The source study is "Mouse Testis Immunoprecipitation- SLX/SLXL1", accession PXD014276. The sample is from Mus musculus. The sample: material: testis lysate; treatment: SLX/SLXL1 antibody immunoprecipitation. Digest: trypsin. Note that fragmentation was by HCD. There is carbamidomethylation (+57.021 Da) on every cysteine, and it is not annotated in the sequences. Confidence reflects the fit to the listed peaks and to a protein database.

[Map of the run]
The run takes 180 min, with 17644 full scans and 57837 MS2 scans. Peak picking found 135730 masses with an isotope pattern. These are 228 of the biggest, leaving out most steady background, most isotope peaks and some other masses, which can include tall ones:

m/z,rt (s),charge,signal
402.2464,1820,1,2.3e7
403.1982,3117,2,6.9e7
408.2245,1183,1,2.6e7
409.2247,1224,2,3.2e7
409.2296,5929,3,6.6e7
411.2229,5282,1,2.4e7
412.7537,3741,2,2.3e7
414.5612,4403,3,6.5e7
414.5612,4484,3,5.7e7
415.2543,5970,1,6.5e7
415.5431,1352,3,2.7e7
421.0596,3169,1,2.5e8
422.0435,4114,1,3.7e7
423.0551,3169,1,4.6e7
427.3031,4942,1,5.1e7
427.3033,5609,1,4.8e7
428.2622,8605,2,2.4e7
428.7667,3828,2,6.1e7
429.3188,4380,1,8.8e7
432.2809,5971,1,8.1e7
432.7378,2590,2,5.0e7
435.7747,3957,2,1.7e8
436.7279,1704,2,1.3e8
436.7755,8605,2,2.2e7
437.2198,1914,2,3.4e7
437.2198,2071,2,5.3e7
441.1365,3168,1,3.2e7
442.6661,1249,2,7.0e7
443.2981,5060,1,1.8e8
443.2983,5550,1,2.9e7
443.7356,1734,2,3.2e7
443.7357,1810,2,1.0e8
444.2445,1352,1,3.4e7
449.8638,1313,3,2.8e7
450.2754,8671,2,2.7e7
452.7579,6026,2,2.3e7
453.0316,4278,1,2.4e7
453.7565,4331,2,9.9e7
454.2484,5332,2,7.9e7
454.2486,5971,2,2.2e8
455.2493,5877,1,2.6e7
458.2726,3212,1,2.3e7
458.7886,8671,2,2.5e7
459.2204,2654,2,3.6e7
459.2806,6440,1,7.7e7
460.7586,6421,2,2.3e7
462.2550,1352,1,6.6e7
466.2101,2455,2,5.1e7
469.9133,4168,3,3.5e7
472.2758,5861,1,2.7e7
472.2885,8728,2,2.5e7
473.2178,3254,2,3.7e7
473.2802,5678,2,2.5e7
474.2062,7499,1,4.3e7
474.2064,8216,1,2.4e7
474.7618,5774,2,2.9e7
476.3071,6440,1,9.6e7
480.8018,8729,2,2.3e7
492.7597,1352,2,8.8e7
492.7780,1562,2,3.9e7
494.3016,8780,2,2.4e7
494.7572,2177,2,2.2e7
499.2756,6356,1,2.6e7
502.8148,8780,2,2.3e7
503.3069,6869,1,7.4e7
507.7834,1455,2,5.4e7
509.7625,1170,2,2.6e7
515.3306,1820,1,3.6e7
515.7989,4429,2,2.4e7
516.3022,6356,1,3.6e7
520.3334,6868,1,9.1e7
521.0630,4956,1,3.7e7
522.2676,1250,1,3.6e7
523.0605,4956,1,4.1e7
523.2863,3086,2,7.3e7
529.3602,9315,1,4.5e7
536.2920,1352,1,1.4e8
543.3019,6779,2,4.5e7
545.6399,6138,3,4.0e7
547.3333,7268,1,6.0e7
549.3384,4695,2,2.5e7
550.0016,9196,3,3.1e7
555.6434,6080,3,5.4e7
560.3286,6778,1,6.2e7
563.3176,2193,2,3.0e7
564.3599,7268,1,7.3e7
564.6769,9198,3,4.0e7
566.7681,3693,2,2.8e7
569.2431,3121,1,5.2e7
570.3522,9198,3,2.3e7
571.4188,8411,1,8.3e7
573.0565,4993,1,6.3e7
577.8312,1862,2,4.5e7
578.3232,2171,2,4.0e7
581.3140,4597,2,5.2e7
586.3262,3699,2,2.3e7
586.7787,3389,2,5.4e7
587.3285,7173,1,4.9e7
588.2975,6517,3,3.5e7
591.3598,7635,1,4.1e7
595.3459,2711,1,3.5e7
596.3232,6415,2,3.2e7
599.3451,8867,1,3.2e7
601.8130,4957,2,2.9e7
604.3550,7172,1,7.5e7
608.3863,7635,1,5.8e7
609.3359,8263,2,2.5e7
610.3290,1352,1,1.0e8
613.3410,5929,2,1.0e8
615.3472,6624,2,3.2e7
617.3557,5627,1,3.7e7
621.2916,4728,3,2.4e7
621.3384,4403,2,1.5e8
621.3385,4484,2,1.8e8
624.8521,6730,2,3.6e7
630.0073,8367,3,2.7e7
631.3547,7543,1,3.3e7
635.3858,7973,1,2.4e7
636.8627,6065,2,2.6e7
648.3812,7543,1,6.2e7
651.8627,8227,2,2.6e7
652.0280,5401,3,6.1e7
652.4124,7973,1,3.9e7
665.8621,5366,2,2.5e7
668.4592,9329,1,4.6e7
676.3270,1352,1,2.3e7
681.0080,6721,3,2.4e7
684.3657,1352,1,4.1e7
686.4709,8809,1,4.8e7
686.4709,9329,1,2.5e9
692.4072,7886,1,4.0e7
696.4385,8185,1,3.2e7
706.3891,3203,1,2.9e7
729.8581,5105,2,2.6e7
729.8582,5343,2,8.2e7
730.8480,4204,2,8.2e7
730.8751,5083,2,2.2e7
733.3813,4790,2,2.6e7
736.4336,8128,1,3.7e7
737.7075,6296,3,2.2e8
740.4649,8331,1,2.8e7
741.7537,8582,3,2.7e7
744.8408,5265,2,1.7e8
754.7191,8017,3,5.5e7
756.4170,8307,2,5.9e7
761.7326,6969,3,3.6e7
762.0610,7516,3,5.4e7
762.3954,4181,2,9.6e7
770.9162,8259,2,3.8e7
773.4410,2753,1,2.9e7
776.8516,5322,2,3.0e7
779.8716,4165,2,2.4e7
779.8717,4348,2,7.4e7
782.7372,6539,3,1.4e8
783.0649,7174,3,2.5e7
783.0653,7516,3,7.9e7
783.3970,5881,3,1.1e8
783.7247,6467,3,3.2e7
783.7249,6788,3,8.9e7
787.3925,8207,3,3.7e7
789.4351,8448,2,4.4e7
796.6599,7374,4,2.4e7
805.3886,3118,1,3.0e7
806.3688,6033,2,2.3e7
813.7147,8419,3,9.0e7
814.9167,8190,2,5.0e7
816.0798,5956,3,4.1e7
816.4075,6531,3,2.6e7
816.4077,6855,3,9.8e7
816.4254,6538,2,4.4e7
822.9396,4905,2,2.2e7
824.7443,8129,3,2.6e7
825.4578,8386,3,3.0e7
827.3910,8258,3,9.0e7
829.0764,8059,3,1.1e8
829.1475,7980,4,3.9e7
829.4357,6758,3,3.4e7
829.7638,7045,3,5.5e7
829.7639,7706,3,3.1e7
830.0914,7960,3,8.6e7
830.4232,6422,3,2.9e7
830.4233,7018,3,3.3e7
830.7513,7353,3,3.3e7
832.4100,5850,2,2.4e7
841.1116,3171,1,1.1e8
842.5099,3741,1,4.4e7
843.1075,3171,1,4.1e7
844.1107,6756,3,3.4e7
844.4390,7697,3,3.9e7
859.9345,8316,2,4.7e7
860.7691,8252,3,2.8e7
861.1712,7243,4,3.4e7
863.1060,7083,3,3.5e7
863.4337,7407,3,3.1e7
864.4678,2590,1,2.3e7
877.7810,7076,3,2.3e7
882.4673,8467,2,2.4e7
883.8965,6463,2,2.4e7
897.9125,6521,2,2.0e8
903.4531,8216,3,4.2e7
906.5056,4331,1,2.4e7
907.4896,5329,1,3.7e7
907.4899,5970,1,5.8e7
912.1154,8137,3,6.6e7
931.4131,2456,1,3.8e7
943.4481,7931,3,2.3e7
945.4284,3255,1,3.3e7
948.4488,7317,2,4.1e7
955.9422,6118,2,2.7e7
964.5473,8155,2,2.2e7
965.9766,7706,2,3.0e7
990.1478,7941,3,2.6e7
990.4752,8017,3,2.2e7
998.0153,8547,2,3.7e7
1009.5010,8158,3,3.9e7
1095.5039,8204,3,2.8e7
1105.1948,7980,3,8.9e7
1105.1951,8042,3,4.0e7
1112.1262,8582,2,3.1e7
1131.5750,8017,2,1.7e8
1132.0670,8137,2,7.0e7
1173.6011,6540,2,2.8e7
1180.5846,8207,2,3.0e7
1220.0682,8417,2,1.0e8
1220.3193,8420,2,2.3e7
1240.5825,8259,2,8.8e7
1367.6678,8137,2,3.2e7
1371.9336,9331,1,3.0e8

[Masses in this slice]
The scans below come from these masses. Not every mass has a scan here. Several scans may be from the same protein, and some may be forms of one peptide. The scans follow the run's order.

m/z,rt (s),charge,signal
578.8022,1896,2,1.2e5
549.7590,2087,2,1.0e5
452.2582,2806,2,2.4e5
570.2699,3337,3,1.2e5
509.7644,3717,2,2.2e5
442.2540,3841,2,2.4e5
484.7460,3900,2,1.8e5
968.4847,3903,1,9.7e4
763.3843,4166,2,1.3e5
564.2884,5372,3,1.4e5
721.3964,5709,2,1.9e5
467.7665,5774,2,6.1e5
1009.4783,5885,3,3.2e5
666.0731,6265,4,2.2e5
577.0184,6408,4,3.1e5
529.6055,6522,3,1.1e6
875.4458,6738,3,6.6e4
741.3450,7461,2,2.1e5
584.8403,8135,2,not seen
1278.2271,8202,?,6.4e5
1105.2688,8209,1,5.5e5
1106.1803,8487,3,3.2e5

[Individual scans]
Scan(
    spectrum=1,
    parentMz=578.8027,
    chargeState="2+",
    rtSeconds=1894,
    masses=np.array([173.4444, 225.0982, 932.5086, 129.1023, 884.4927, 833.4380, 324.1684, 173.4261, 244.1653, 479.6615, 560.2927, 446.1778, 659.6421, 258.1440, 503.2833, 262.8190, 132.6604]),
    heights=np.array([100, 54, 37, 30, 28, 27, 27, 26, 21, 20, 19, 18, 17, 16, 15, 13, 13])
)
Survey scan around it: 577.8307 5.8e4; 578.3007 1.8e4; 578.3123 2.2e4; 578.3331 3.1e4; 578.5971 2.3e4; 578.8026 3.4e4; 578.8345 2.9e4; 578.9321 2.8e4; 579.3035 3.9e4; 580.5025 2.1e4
Sequence: SHVSSGVQVEK
ID confidence: 90%
Protein: Centrosomal P4.1-associated protein (Cpap, Q569L8)
Peak assignments: 503.2833 (y4), 833.4380 (y8), 932.5086 (y9), 225.0982 (b2), 324.1684 (b3), 129.1023 (y1-H2O), 258.1440 (y2-H2O)

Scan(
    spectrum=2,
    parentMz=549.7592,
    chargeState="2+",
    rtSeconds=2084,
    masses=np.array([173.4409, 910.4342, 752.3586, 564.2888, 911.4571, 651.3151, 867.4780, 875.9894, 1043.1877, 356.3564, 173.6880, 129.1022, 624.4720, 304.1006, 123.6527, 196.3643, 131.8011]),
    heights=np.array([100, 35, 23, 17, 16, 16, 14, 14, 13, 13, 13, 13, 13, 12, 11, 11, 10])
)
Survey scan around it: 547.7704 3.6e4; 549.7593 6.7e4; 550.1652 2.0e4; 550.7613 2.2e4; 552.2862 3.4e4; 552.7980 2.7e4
Sequence: TSSATSGLSCK
ID confidence: 90%
Protein: Cilia- and flagella-associated protein 97 (Cfap97, Q6ZPR1)
Peak assignments: 564.2888 (y5), 651.3151 (y6), 752.3586 (y7), 910.4342 (y9), 129.1022 (y1-H2O)

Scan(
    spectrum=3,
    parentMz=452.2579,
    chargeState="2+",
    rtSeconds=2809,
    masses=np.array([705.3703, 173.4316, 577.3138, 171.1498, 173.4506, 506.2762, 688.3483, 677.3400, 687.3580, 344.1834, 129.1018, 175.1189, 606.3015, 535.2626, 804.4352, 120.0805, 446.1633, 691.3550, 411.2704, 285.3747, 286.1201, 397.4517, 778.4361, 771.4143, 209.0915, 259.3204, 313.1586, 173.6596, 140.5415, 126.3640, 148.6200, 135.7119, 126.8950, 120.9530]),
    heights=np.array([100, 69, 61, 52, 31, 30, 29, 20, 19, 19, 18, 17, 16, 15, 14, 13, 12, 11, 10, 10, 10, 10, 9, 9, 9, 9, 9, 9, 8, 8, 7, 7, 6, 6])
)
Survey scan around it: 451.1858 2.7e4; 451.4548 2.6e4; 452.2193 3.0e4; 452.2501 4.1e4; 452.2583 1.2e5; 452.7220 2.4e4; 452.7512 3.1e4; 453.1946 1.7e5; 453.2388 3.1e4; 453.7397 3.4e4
Sequence: VVQATMVR
ID confidence: 99%
Protein: E3 ubiquitin-protein ligase HERC2 (Herc2, Q4U2R1)
Peak assignments: 175.1189 (y1), 506.2762 (y4), 577.3138 (y5), 705.3703 (y6), 804.4352 (y7), 687.3580 (y6-H2O), 688.3483 (y6-NH3), 344.1834 (y6-H2O^2+), 171.1498 (a2)

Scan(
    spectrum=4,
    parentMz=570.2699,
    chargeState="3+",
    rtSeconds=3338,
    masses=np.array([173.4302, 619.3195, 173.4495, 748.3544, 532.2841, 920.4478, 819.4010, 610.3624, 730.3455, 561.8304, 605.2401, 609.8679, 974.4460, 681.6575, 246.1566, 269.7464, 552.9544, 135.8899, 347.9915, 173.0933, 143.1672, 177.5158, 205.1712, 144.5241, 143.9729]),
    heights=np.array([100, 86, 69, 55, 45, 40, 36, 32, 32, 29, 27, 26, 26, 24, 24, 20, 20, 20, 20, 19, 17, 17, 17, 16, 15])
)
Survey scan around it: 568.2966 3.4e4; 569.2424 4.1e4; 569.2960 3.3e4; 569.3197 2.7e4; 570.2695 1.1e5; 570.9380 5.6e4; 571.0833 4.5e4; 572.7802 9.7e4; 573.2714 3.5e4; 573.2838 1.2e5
Sequence: SCQTAGIATAESSAQAR
ID confidence: 90%
Protein: Cytoplasmic dynein 2 intermediate chain 2 (Dync2i2, Q5U4F6)
Peak assignments: 246.1566 (y2), 532.2841 (y5), 619.3195 (y6), 748.3544 (y7), 819.4010 (y8), 920.4478 (y9), 605.2401 (b6), 730.3455 (y7-H2O), 974.4460 (y10-NH3), 173.0933 (internal TA)

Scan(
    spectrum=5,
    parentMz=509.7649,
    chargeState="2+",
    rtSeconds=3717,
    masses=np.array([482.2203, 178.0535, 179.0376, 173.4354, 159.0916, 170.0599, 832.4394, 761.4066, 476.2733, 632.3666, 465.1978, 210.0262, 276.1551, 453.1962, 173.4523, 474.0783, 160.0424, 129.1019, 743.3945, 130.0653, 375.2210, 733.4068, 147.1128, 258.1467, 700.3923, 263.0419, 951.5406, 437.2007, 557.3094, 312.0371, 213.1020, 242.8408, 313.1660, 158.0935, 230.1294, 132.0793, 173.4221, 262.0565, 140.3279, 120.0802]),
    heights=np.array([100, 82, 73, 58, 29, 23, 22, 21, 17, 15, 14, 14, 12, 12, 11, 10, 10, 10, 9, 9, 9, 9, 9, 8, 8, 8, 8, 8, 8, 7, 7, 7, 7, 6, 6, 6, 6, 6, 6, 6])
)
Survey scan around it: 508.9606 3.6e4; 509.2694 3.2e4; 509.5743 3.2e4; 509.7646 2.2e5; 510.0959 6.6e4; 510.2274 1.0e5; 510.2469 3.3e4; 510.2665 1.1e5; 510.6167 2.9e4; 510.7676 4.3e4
Sequence: WAEGVTVEK
ID confidence: 99%
Protein: Calcium-binding tyrosine phosphorylation-regulated protein (Cabyr, Q9D424)
Peak assignments: 147.1128 (y1), 276.1551 (y2), 375.2210 (y3), 476.2733 (y4), 632.3666 (y6), 761.4066 (y7), 832.4394 (y8), 129.1019 (y1-H2O), 258.1467 (y2-H2O), 743.3945 (y7-H2O), 230.1294 (a2), 159.0916 (W immonium)

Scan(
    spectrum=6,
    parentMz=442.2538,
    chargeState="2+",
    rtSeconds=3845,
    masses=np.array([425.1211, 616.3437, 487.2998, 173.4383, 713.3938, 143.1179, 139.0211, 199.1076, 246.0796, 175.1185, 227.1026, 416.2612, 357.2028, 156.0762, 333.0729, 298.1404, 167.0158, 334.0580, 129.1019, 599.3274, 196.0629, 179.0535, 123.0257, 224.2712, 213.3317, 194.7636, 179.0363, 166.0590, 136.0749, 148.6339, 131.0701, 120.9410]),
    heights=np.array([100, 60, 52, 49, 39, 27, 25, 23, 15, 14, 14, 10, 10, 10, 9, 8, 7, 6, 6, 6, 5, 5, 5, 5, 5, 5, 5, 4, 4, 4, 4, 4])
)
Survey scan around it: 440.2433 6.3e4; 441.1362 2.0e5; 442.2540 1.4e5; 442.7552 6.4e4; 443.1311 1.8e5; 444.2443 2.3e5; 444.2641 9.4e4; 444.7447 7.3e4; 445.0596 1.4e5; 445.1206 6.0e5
Sequence: GLPEALQR
ID confidence: 99%
Protein: E3 ubiquitin-protein ligase HERC2 (Herc2, Q4U2R1)
Peak assignments: 175.1185 (y1), 416.2612 (y3), 487.2998 (y4), 616.3437 (y5), 713.3938 (y6), 357.2028 (y6^2+), 143.1179 (a2), 298.1404 (internal PEA)

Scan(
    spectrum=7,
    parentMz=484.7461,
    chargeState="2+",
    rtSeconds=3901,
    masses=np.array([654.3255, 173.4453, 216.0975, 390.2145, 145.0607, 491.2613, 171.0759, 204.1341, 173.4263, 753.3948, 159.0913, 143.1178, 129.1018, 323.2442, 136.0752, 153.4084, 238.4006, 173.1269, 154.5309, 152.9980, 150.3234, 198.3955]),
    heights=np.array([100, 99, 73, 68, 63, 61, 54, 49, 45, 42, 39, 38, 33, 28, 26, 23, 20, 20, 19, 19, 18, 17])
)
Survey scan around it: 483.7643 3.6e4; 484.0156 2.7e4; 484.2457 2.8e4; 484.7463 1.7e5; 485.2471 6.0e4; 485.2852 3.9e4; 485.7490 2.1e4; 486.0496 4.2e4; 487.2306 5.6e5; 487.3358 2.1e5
Sequence: SGAVYTWGK
ID confidence: 99%
Protein: E3 ubiquitin-protein ligase HERC2 (Herc2, Q4U2R1)
Peak assignments: 204.1341 (y2), 390.2145 (y3), 491.2613 (y4), 654.3255 (y5), 753.3948 (y6), 145.0607 (b2), 216.0975 (b3), 129.1018 (y1-H2O), 136.0752 (Y immonium), 159.0913 (W immonium)

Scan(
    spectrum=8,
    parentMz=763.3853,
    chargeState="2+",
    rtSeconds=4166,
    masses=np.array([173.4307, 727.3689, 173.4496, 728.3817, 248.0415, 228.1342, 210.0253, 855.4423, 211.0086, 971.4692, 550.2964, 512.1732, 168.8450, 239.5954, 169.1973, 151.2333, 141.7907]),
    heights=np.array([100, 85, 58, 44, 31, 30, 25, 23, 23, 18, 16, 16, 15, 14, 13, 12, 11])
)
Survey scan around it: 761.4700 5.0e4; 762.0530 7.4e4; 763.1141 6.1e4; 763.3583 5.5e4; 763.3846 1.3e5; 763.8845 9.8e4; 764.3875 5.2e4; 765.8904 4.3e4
Sequence: LNLSQDQPPGDSVR
ID confidence: 60%
Protein: a variant or close relative of Centrosomal P4.1-associated protein (Cpap, Q569L8), if the peptide is right
Peak assignments: 727.3689 (y7), 855.4423 (y8), 228.1342 (b2)

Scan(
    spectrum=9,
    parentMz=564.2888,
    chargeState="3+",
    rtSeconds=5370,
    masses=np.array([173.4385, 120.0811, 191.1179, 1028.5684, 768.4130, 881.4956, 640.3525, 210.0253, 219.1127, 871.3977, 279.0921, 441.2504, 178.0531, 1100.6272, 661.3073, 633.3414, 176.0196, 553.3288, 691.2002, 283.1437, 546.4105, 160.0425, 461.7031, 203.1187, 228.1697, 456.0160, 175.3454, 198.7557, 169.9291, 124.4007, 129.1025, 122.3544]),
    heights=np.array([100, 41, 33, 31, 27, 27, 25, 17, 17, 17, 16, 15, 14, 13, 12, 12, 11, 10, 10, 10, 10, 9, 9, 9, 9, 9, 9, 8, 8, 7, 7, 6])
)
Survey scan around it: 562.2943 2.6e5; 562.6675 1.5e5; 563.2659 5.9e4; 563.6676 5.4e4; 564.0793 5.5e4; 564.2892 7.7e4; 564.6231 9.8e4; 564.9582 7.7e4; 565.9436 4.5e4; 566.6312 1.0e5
Sequence: AFMNQAFLQSHIQR
ID confidence: 90%
Protein: Cilium assembly protein DZIP1 (Dzip1, Q8BMD2)
Peak assignments: 553.3288 (y4), 640.3525 (y5), 768.4130 (y6), 881.4956 (y7), 441.2504 (y7^2+), 1028.5684 (y8), 219.1127 (b2), 191.1179 (a2), 120.0811 (F immonium)

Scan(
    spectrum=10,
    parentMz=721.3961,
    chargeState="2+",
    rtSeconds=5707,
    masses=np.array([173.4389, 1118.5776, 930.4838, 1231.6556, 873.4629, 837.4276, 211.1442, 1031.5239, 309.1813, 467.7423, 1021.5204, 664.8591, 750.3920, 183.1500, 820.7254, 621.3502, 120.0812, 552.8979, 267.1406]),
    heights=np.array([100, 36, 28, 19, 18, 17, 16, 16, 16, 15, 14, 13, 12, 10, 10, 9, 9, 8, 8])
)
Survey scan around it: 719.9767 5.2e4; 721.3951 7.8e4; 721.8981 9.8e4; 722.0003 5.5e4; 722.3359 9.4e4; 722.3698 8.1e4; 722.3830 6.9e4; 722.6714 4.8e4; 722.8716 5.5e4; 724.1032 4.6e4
Sequence: LPLSTGPVGCVVSR
ID confidence: 90%
Protein: Centrosomal P4.1-associated protein (Cpap, Q569L8)
Peak assignments: 873.4629 (y8), 930.4838 (y9), 1031.5239 (y10), 1118.5776 (y11), 1231.6556 (y12), 664.8591 (y13^2+), 211.1442 (b2), 183.1500 (a2)

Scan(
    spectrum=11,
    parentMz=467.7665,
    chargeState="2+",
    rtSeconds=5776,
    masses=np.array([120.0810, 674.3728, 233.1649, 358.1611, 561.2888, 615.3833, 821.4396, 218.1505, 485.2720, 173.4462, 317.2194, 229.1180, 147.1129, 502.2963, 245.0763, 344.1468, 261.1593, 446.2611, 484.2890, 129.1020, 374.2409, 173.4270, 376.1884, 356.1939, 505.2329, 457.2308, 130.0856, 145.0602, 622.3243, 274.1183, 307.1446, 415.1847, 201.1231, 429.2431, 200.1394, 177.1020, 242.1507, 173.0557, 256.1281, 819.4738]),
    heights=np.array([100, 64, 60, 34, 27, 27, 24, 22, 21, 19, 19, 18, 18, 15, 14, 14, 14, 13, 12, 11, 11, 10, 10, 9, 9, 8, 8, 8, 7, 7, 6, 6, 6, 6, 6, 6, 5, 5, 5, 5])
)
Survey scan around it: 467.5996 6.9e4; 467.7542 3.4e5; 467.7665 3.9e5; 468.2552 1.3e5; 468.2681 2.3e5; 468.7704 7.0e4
Sequence: LFLDEVAK
ID confidence: 99%
Protein: E3 ubiquitin-protein ligase HERC2 (Herc2, Q4U2R1)
Peak assignments: 147.1129 (y1), 218.1505 (y2), 317.2194 (y3), 446.2611 (y4), 561.2888 (y5), 674.3728 (y6), 821.4396 (y7), 261.1593 (b2), 374.2409 (b3), 129.1020 (y1-H2O), 130.0856 (y1-NH3), 200.1394 (y2-H2O), 201.1231 (y2-NH3), 233.1649 (a2), 229.1180 (internal LD), 245.0763 (internal DE), 344.1468 (internal DEV), 358.1611 (internal LDE), 376.1884 (internal FLD), 415.1847 (internal DEVA), 457.2308 (internal LDEV), 505.2329 (internal FLDE), 120.0810 (F immonium)

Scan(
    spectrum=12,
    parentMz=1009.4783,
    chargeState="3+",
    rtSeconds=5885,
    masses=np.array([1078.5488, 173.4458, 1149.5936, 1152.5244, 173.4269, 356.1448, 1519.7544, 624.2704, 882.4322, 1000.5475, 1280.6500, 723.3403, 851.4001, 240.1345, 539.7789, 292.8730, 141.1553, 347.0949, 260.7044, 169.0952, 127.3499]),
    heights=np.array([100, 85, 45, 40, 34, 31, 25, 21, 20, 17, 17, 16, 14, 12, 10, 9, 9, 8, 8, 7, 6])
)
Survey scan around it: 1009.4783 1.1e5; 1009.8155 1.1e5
Sequence: THADAQVQTEAPEEPAAMAPVSQYDTLR
ID confidence: 90%
Protein: Cytoplasmic dynein 2 intermediate chain 2 (Dync2i2, Q5U4F6)
Peak assignments: 882.4322 (y7), 1078.5488 (y9), 539.7789 (y9^2+), 1149.5936 (y10), 1519.7544 (y14), 624.2704 (b6), 723.3403 (b7), 851.4001 (b8), 1152.5244 (b11), 169.0952 (internal AP), 240.1345 (internal PAA), 356.1448 (internal PEE)

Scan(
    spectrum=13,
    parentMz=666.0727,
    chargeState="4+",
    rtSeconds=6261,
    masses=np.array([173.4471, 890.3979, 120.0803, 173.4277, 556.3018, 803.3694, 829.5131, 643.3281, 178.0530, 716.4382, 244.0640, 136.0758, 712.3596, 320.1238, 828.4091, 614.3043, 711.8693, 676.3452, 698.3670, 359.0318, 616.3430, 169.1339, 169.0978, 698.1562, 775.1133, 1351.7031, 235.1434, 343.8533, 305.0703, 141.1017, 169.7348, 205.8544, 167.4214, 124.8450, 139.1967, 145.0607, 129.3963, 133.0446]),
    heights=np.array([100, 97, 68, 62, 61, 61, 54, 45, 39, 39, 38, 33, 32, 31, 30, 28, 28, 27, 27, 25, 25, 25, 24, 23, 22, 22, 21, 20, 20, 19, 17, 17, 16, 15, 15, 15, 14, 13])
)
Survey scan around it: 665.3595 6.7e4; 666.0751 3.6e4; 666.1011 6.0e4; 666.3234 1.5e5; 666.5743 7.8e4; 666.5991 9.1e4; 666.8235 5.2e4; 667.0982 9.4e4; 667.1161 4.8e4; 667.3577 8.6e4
Sequence: APVQFTFSPHGGPVYSVSCSPFHR
ID confidence: 90%
Protein: Cytoplasmic dynein 2 intermediate chain 2 (Dync2i2, Q5U4F6)
Peak assignments: 556.3018 (y4), 643.3281 (y5), 803.3694 (y6), 890.3979 (y7), 169.0978 (b2), 711.8693 (b14^2+), 828.4091 (b16-NH3^2+), 141.1017 (a2), 120.0803 (F immonium), 133.0446 (C(cam) immonium), 136.0758 (Y immonium)

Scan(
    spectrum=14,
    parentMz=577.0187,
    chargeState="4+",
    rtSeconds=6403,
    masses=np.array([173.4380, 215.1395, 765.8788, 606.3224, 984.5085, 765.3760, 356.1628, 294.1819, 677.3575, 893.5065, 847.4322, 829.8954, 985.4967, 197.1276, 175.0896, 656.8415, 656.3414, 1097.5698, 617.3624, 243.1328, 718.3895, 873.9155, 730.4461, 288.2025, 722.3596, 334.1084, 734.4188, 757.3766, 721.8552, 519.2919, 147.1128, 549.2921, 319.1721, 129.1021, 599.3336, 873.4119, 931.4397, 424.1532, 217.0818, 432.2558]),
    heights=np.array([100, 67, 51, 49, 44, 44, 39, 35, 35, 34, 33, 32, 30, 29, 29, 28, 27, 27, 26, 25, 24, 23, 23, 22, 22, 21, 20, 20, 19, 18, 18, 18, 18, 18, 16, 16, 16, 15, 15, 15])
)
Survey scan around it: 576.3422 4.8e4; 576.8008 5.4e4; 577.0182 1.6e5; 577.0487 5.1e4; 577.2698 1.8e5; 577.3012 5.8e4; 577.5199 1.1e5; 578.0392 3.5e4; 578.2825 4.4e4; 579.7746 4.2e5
Sequence: ELMADSESMDVLHESHSIFK
ID confidence: 99%
Protein: E3 ubiquitin-protein ligase HERC2 (Herc2, Q4U2R1)
Peak assignments: 147.1128 (y1), 294.1819 (y2), 718.3895 (y6), 847.4322 (y7), 1097.5698 (y9), 549.2921 (y9^2+), 656.3414 (y11^2+), 721.8552 (y12^2+), 765.3760 (y13^2+), 829.8954 (y14^2+), 873.4119 (y15^2+), 243.1328 (b2), 129.1021 (y1-H2O), 356.1628 (b3-H2O), 215.1395 (a2), 217.0818 (internal SE), 334.1084 (internal SMD), 656.8415 (y11^2+ iso1), 722.3596 (y12^2+ iso1), 765.8788 (y13^2+ iso1), 873.9155 (y15^2+ iso1)
Probably mixed in: KQADLEKEELAEELASSLSGR (4+, m/z 576.55): 319.1721 (y3), 432.2558 (y4), 519.2919 (y5), 606.3224 (y6), 677.3575 (y7)

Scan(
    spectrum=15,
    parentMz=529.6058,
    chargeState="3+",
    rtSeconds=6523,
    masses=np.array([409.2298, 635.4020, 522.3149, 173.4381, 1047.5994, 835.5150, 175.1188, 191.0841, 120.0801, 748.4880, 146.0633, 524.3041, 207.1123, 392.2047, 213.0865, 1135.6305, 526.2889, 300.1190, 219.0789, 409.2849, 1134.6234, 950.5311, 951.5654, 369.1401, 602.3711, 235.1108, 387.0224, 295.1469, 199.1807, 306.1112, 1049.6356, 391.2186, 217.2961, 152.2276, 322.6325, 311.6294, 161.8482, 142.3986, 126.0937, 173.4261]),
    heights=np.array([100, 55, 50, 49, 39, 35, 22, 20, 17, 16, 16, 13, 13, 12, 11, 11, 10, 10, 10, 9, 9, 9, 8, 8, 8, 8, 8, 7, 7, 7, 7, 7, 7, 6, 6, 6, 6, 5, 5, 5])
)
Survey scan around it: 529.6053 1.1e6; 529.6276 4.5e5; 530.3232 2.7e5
Sequence: MSSFSPDSLLLPHR
ID confidence: 99%
Protein: E3 ubiquitin-protein ligase HERC2 (Herc2, Q4U2R1)
Peak assignments: 175.1188 (y1), 409.2298 (y3), 522.3149 (y4), 635.4020 (y5), 748.4880 (y6), 835.5150 (y7), 950.5311 (y8), 1047.5994 (y9), 524.3041 (y9^2+), 1134.6234 (y10), 219.0789 (b2), 306.1112 (b3), 295.1469 (y2-NH3), 391.2186 (y3-H2O), 392.2047 (y3-NH3), 191.0841 (a2), 213.0865 (internal PD), 300.1190 (internal SPD), 526.2889 (internal PDSLL), 120.0801 (F immonium), 1135.6305 (y10 iso1)

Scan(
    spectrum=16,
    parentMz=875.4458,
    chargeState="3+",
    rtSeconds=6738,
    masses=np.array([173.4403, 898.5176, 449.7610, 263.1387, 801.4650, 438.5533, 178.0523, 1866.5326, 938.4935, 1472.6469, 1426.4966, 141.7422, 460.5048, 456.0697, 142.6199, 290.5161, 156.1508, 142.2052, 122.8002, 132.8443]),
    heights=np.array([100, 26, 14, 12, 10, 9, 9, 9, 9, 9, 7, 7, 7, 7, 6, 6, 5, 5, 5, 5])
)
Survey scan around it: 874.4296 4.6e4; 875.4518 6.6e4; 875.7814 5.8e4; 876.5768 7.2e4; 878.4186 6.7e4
Sequence: LEAGGPYKPWSENPEAPPVFPSVR
ID confidence: 60%
Protein: Centrosomal P4.1-associated protein (Cpap, Q569L8), if the peptide is right
Peak assignments: 801.4650 (y7), 898.5176 (y8), 449.7610 (y8^2+)

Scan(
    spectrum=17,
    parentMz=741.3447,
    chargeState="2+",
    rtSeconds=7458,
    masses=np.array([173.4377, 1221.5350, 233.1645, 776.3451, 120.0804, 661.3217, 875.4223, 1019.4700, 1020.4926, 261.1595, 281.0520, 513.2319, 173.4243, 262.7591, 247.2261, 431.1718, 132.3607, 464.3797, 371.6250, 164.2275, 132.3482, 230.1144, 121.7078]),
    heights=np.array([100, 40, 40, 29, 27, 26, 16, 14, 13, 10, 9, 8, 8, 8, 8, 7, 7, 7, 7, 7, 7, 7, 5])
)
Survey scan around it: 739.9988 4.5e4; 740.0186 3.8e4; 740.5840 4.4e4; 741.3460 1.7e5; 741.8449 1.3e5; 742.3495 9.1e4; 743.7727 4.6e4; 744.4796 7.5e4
Sequence: FISDGSVN[Deamidated]GWGWR
ID confidence: 90%
Protein: E3 ubiquitin-protein ligase HERC2 (Herc2, Q4U2R1)
Peak assignments: 661.3217 (y5), 776.3451 (y6), 875.4223 (y7), 1019.4700 (y9), 1221.5350 (y11), 261.1595 (b2), 233.1645 (a2), 120.0804 (F immonium)

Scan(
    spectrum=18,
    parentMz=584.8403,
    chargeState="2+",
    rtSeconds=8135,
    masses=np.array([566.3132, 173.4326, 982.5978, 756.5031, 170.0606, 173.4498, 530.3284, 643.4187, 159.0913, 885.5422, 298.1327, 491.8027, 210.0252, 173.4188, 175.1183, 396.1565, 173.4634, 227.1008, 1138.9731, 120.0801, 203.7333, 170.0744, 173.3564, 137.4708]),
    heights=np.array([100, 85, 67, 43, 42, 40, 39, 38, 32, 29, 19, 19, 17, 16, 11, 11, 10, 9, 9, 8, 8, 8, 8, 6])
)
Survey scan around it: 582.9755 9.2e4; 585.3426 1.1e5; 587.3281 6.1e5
Sequence: WPELILLER
ID confidence: 99%
Protein: Coiled-coil domain containing 121, retrogene 3 (Ccdc121rt3, E9Q8Z1)
Peak assignments: 175.1183 (y1), 530.3284 (y4), 643.4187 (y5), 756.5031 (y6), 885.5422 (y7), 982.5978 (y8), 491.8027 (y8^2+), 159.0913 (W immonium)

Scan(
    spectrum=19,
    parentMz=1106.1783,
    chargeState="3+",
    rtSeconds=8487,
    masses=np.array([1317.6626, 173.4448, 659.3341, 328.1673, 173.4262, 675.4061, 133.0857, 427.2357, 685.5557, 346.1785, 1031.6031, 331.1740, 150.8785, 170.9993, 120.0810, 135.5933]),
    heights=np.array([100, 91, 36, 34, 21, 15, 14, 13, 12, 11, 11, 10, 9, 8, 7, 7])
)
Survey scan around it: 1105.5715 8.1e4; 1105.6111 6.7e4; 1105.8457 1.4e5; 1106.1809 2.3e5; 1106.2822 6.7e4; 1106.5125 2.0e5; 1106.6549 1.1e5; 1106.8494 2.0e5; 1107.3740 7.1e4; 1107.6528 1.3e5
Sequence: DNEATSEEFEAMSLPFTVPSASGQDIQLSSK via the M+1 peak
ID confidence: 55%
Competing matches: DN[Deamidated]EATSEEFEAMSLPFTVPSASGQDIQLSSK 5%
Protein: E3 ubiquitin-protein ligase HERC2 (Herc2, Q4U2R1), if the peptide is right
Peak assignments, taking the likeliest candidate: 675.4061 (y6), 1317.6626 (y13), 659.3341 (y13^2+), 328.1673 (internal PFT-H2O), 346.1785 (internal PFT), 120.0810 (F immonium)

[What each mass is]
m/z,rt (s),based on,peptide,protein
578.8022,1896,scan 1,SHVSSGVQVEK,Cpap
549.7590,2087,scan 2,TSSATSGLSCK,Cfap97
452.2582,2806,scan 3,VVQATMVR,Herc2
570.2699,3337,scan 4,SCQTAGIATAESSAQAR,Dync2i2
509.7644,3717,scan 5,WAEGVTVEK,Cabyr
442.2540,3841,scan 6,GLPEALQR,Herc2
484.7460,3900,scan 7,SGAVYTWGK,Herc2
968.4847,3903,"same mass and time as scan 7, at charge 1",SGAVYTWGK,Herc2
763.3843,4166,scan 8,LNLSQDQPPGDSVR (uncertain),"a variant or close relative of Cpap, if the peptide is right"
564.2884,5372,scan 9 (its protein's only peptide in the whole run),AFMNQAFLQSHIQR,Dzip1 (rests on one peptide)
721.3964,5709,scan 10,LPLSTGPVGCVVSR,Cpap
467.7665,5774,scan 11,LFLDEVAK,Herc2
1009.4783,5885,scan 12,THADAQVQTEAPEEPAAMAPVSQYDTLR,Dync2i2
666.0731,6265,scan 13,APVQFTFSPHGGPVYSVSCSPFHR,Dync2i2
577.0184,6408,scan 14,ELMADSESMDVLHESHSIFK,Herc2
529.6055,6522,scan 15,MSSFSPDSLLLPHR,Herc2
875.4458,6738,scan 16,LEAGGPYKPWSENPEAPPVFPSVR (uncertain),"Cpap, if the peptide is right"
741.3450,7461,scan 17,FISDGSVN[Deamidated]GWGWR,Herc2
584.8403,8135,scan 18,WPELILLER,Ccdc121rt3
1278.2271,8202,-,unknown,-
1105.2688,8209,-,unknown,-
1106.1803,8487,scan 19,DNEATSEEFEAMSLPFTVPSASGQDIQLSSK via the M+1 peak (uncertain),"Herc2, if the peptide is right"

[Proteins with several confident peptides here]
- Scans 1 and 10: 2 peptides of Centrosomal P4.1-associated protein (Cpap, Q569L8). These scans cover residues 514-527 and 1086-1096 of its 1344 residues. Scans 8 and 16 may belong here too.
- Scans 3, 6, 7, 11, 14, 15 and 17: 7 peptides of E3 ubiquitin-protein ligase HERC2 (Herc2, Q4U2R1). These scans cover residues 3693-3705, 3821-3828, 3898-3905, 3909-3928, 4217-4225, 4405-4412 and 4453-4466 of its 4836 residues. Scan 19 may belong here too.
- Scans 4, 12 and 13: 3 peptides of Cytoplasmic dynein 2 intermediate chain 2 (Dync2i2, Q5U4F6). These scans cover residues 64-108 and 383-406 of its 537 residues.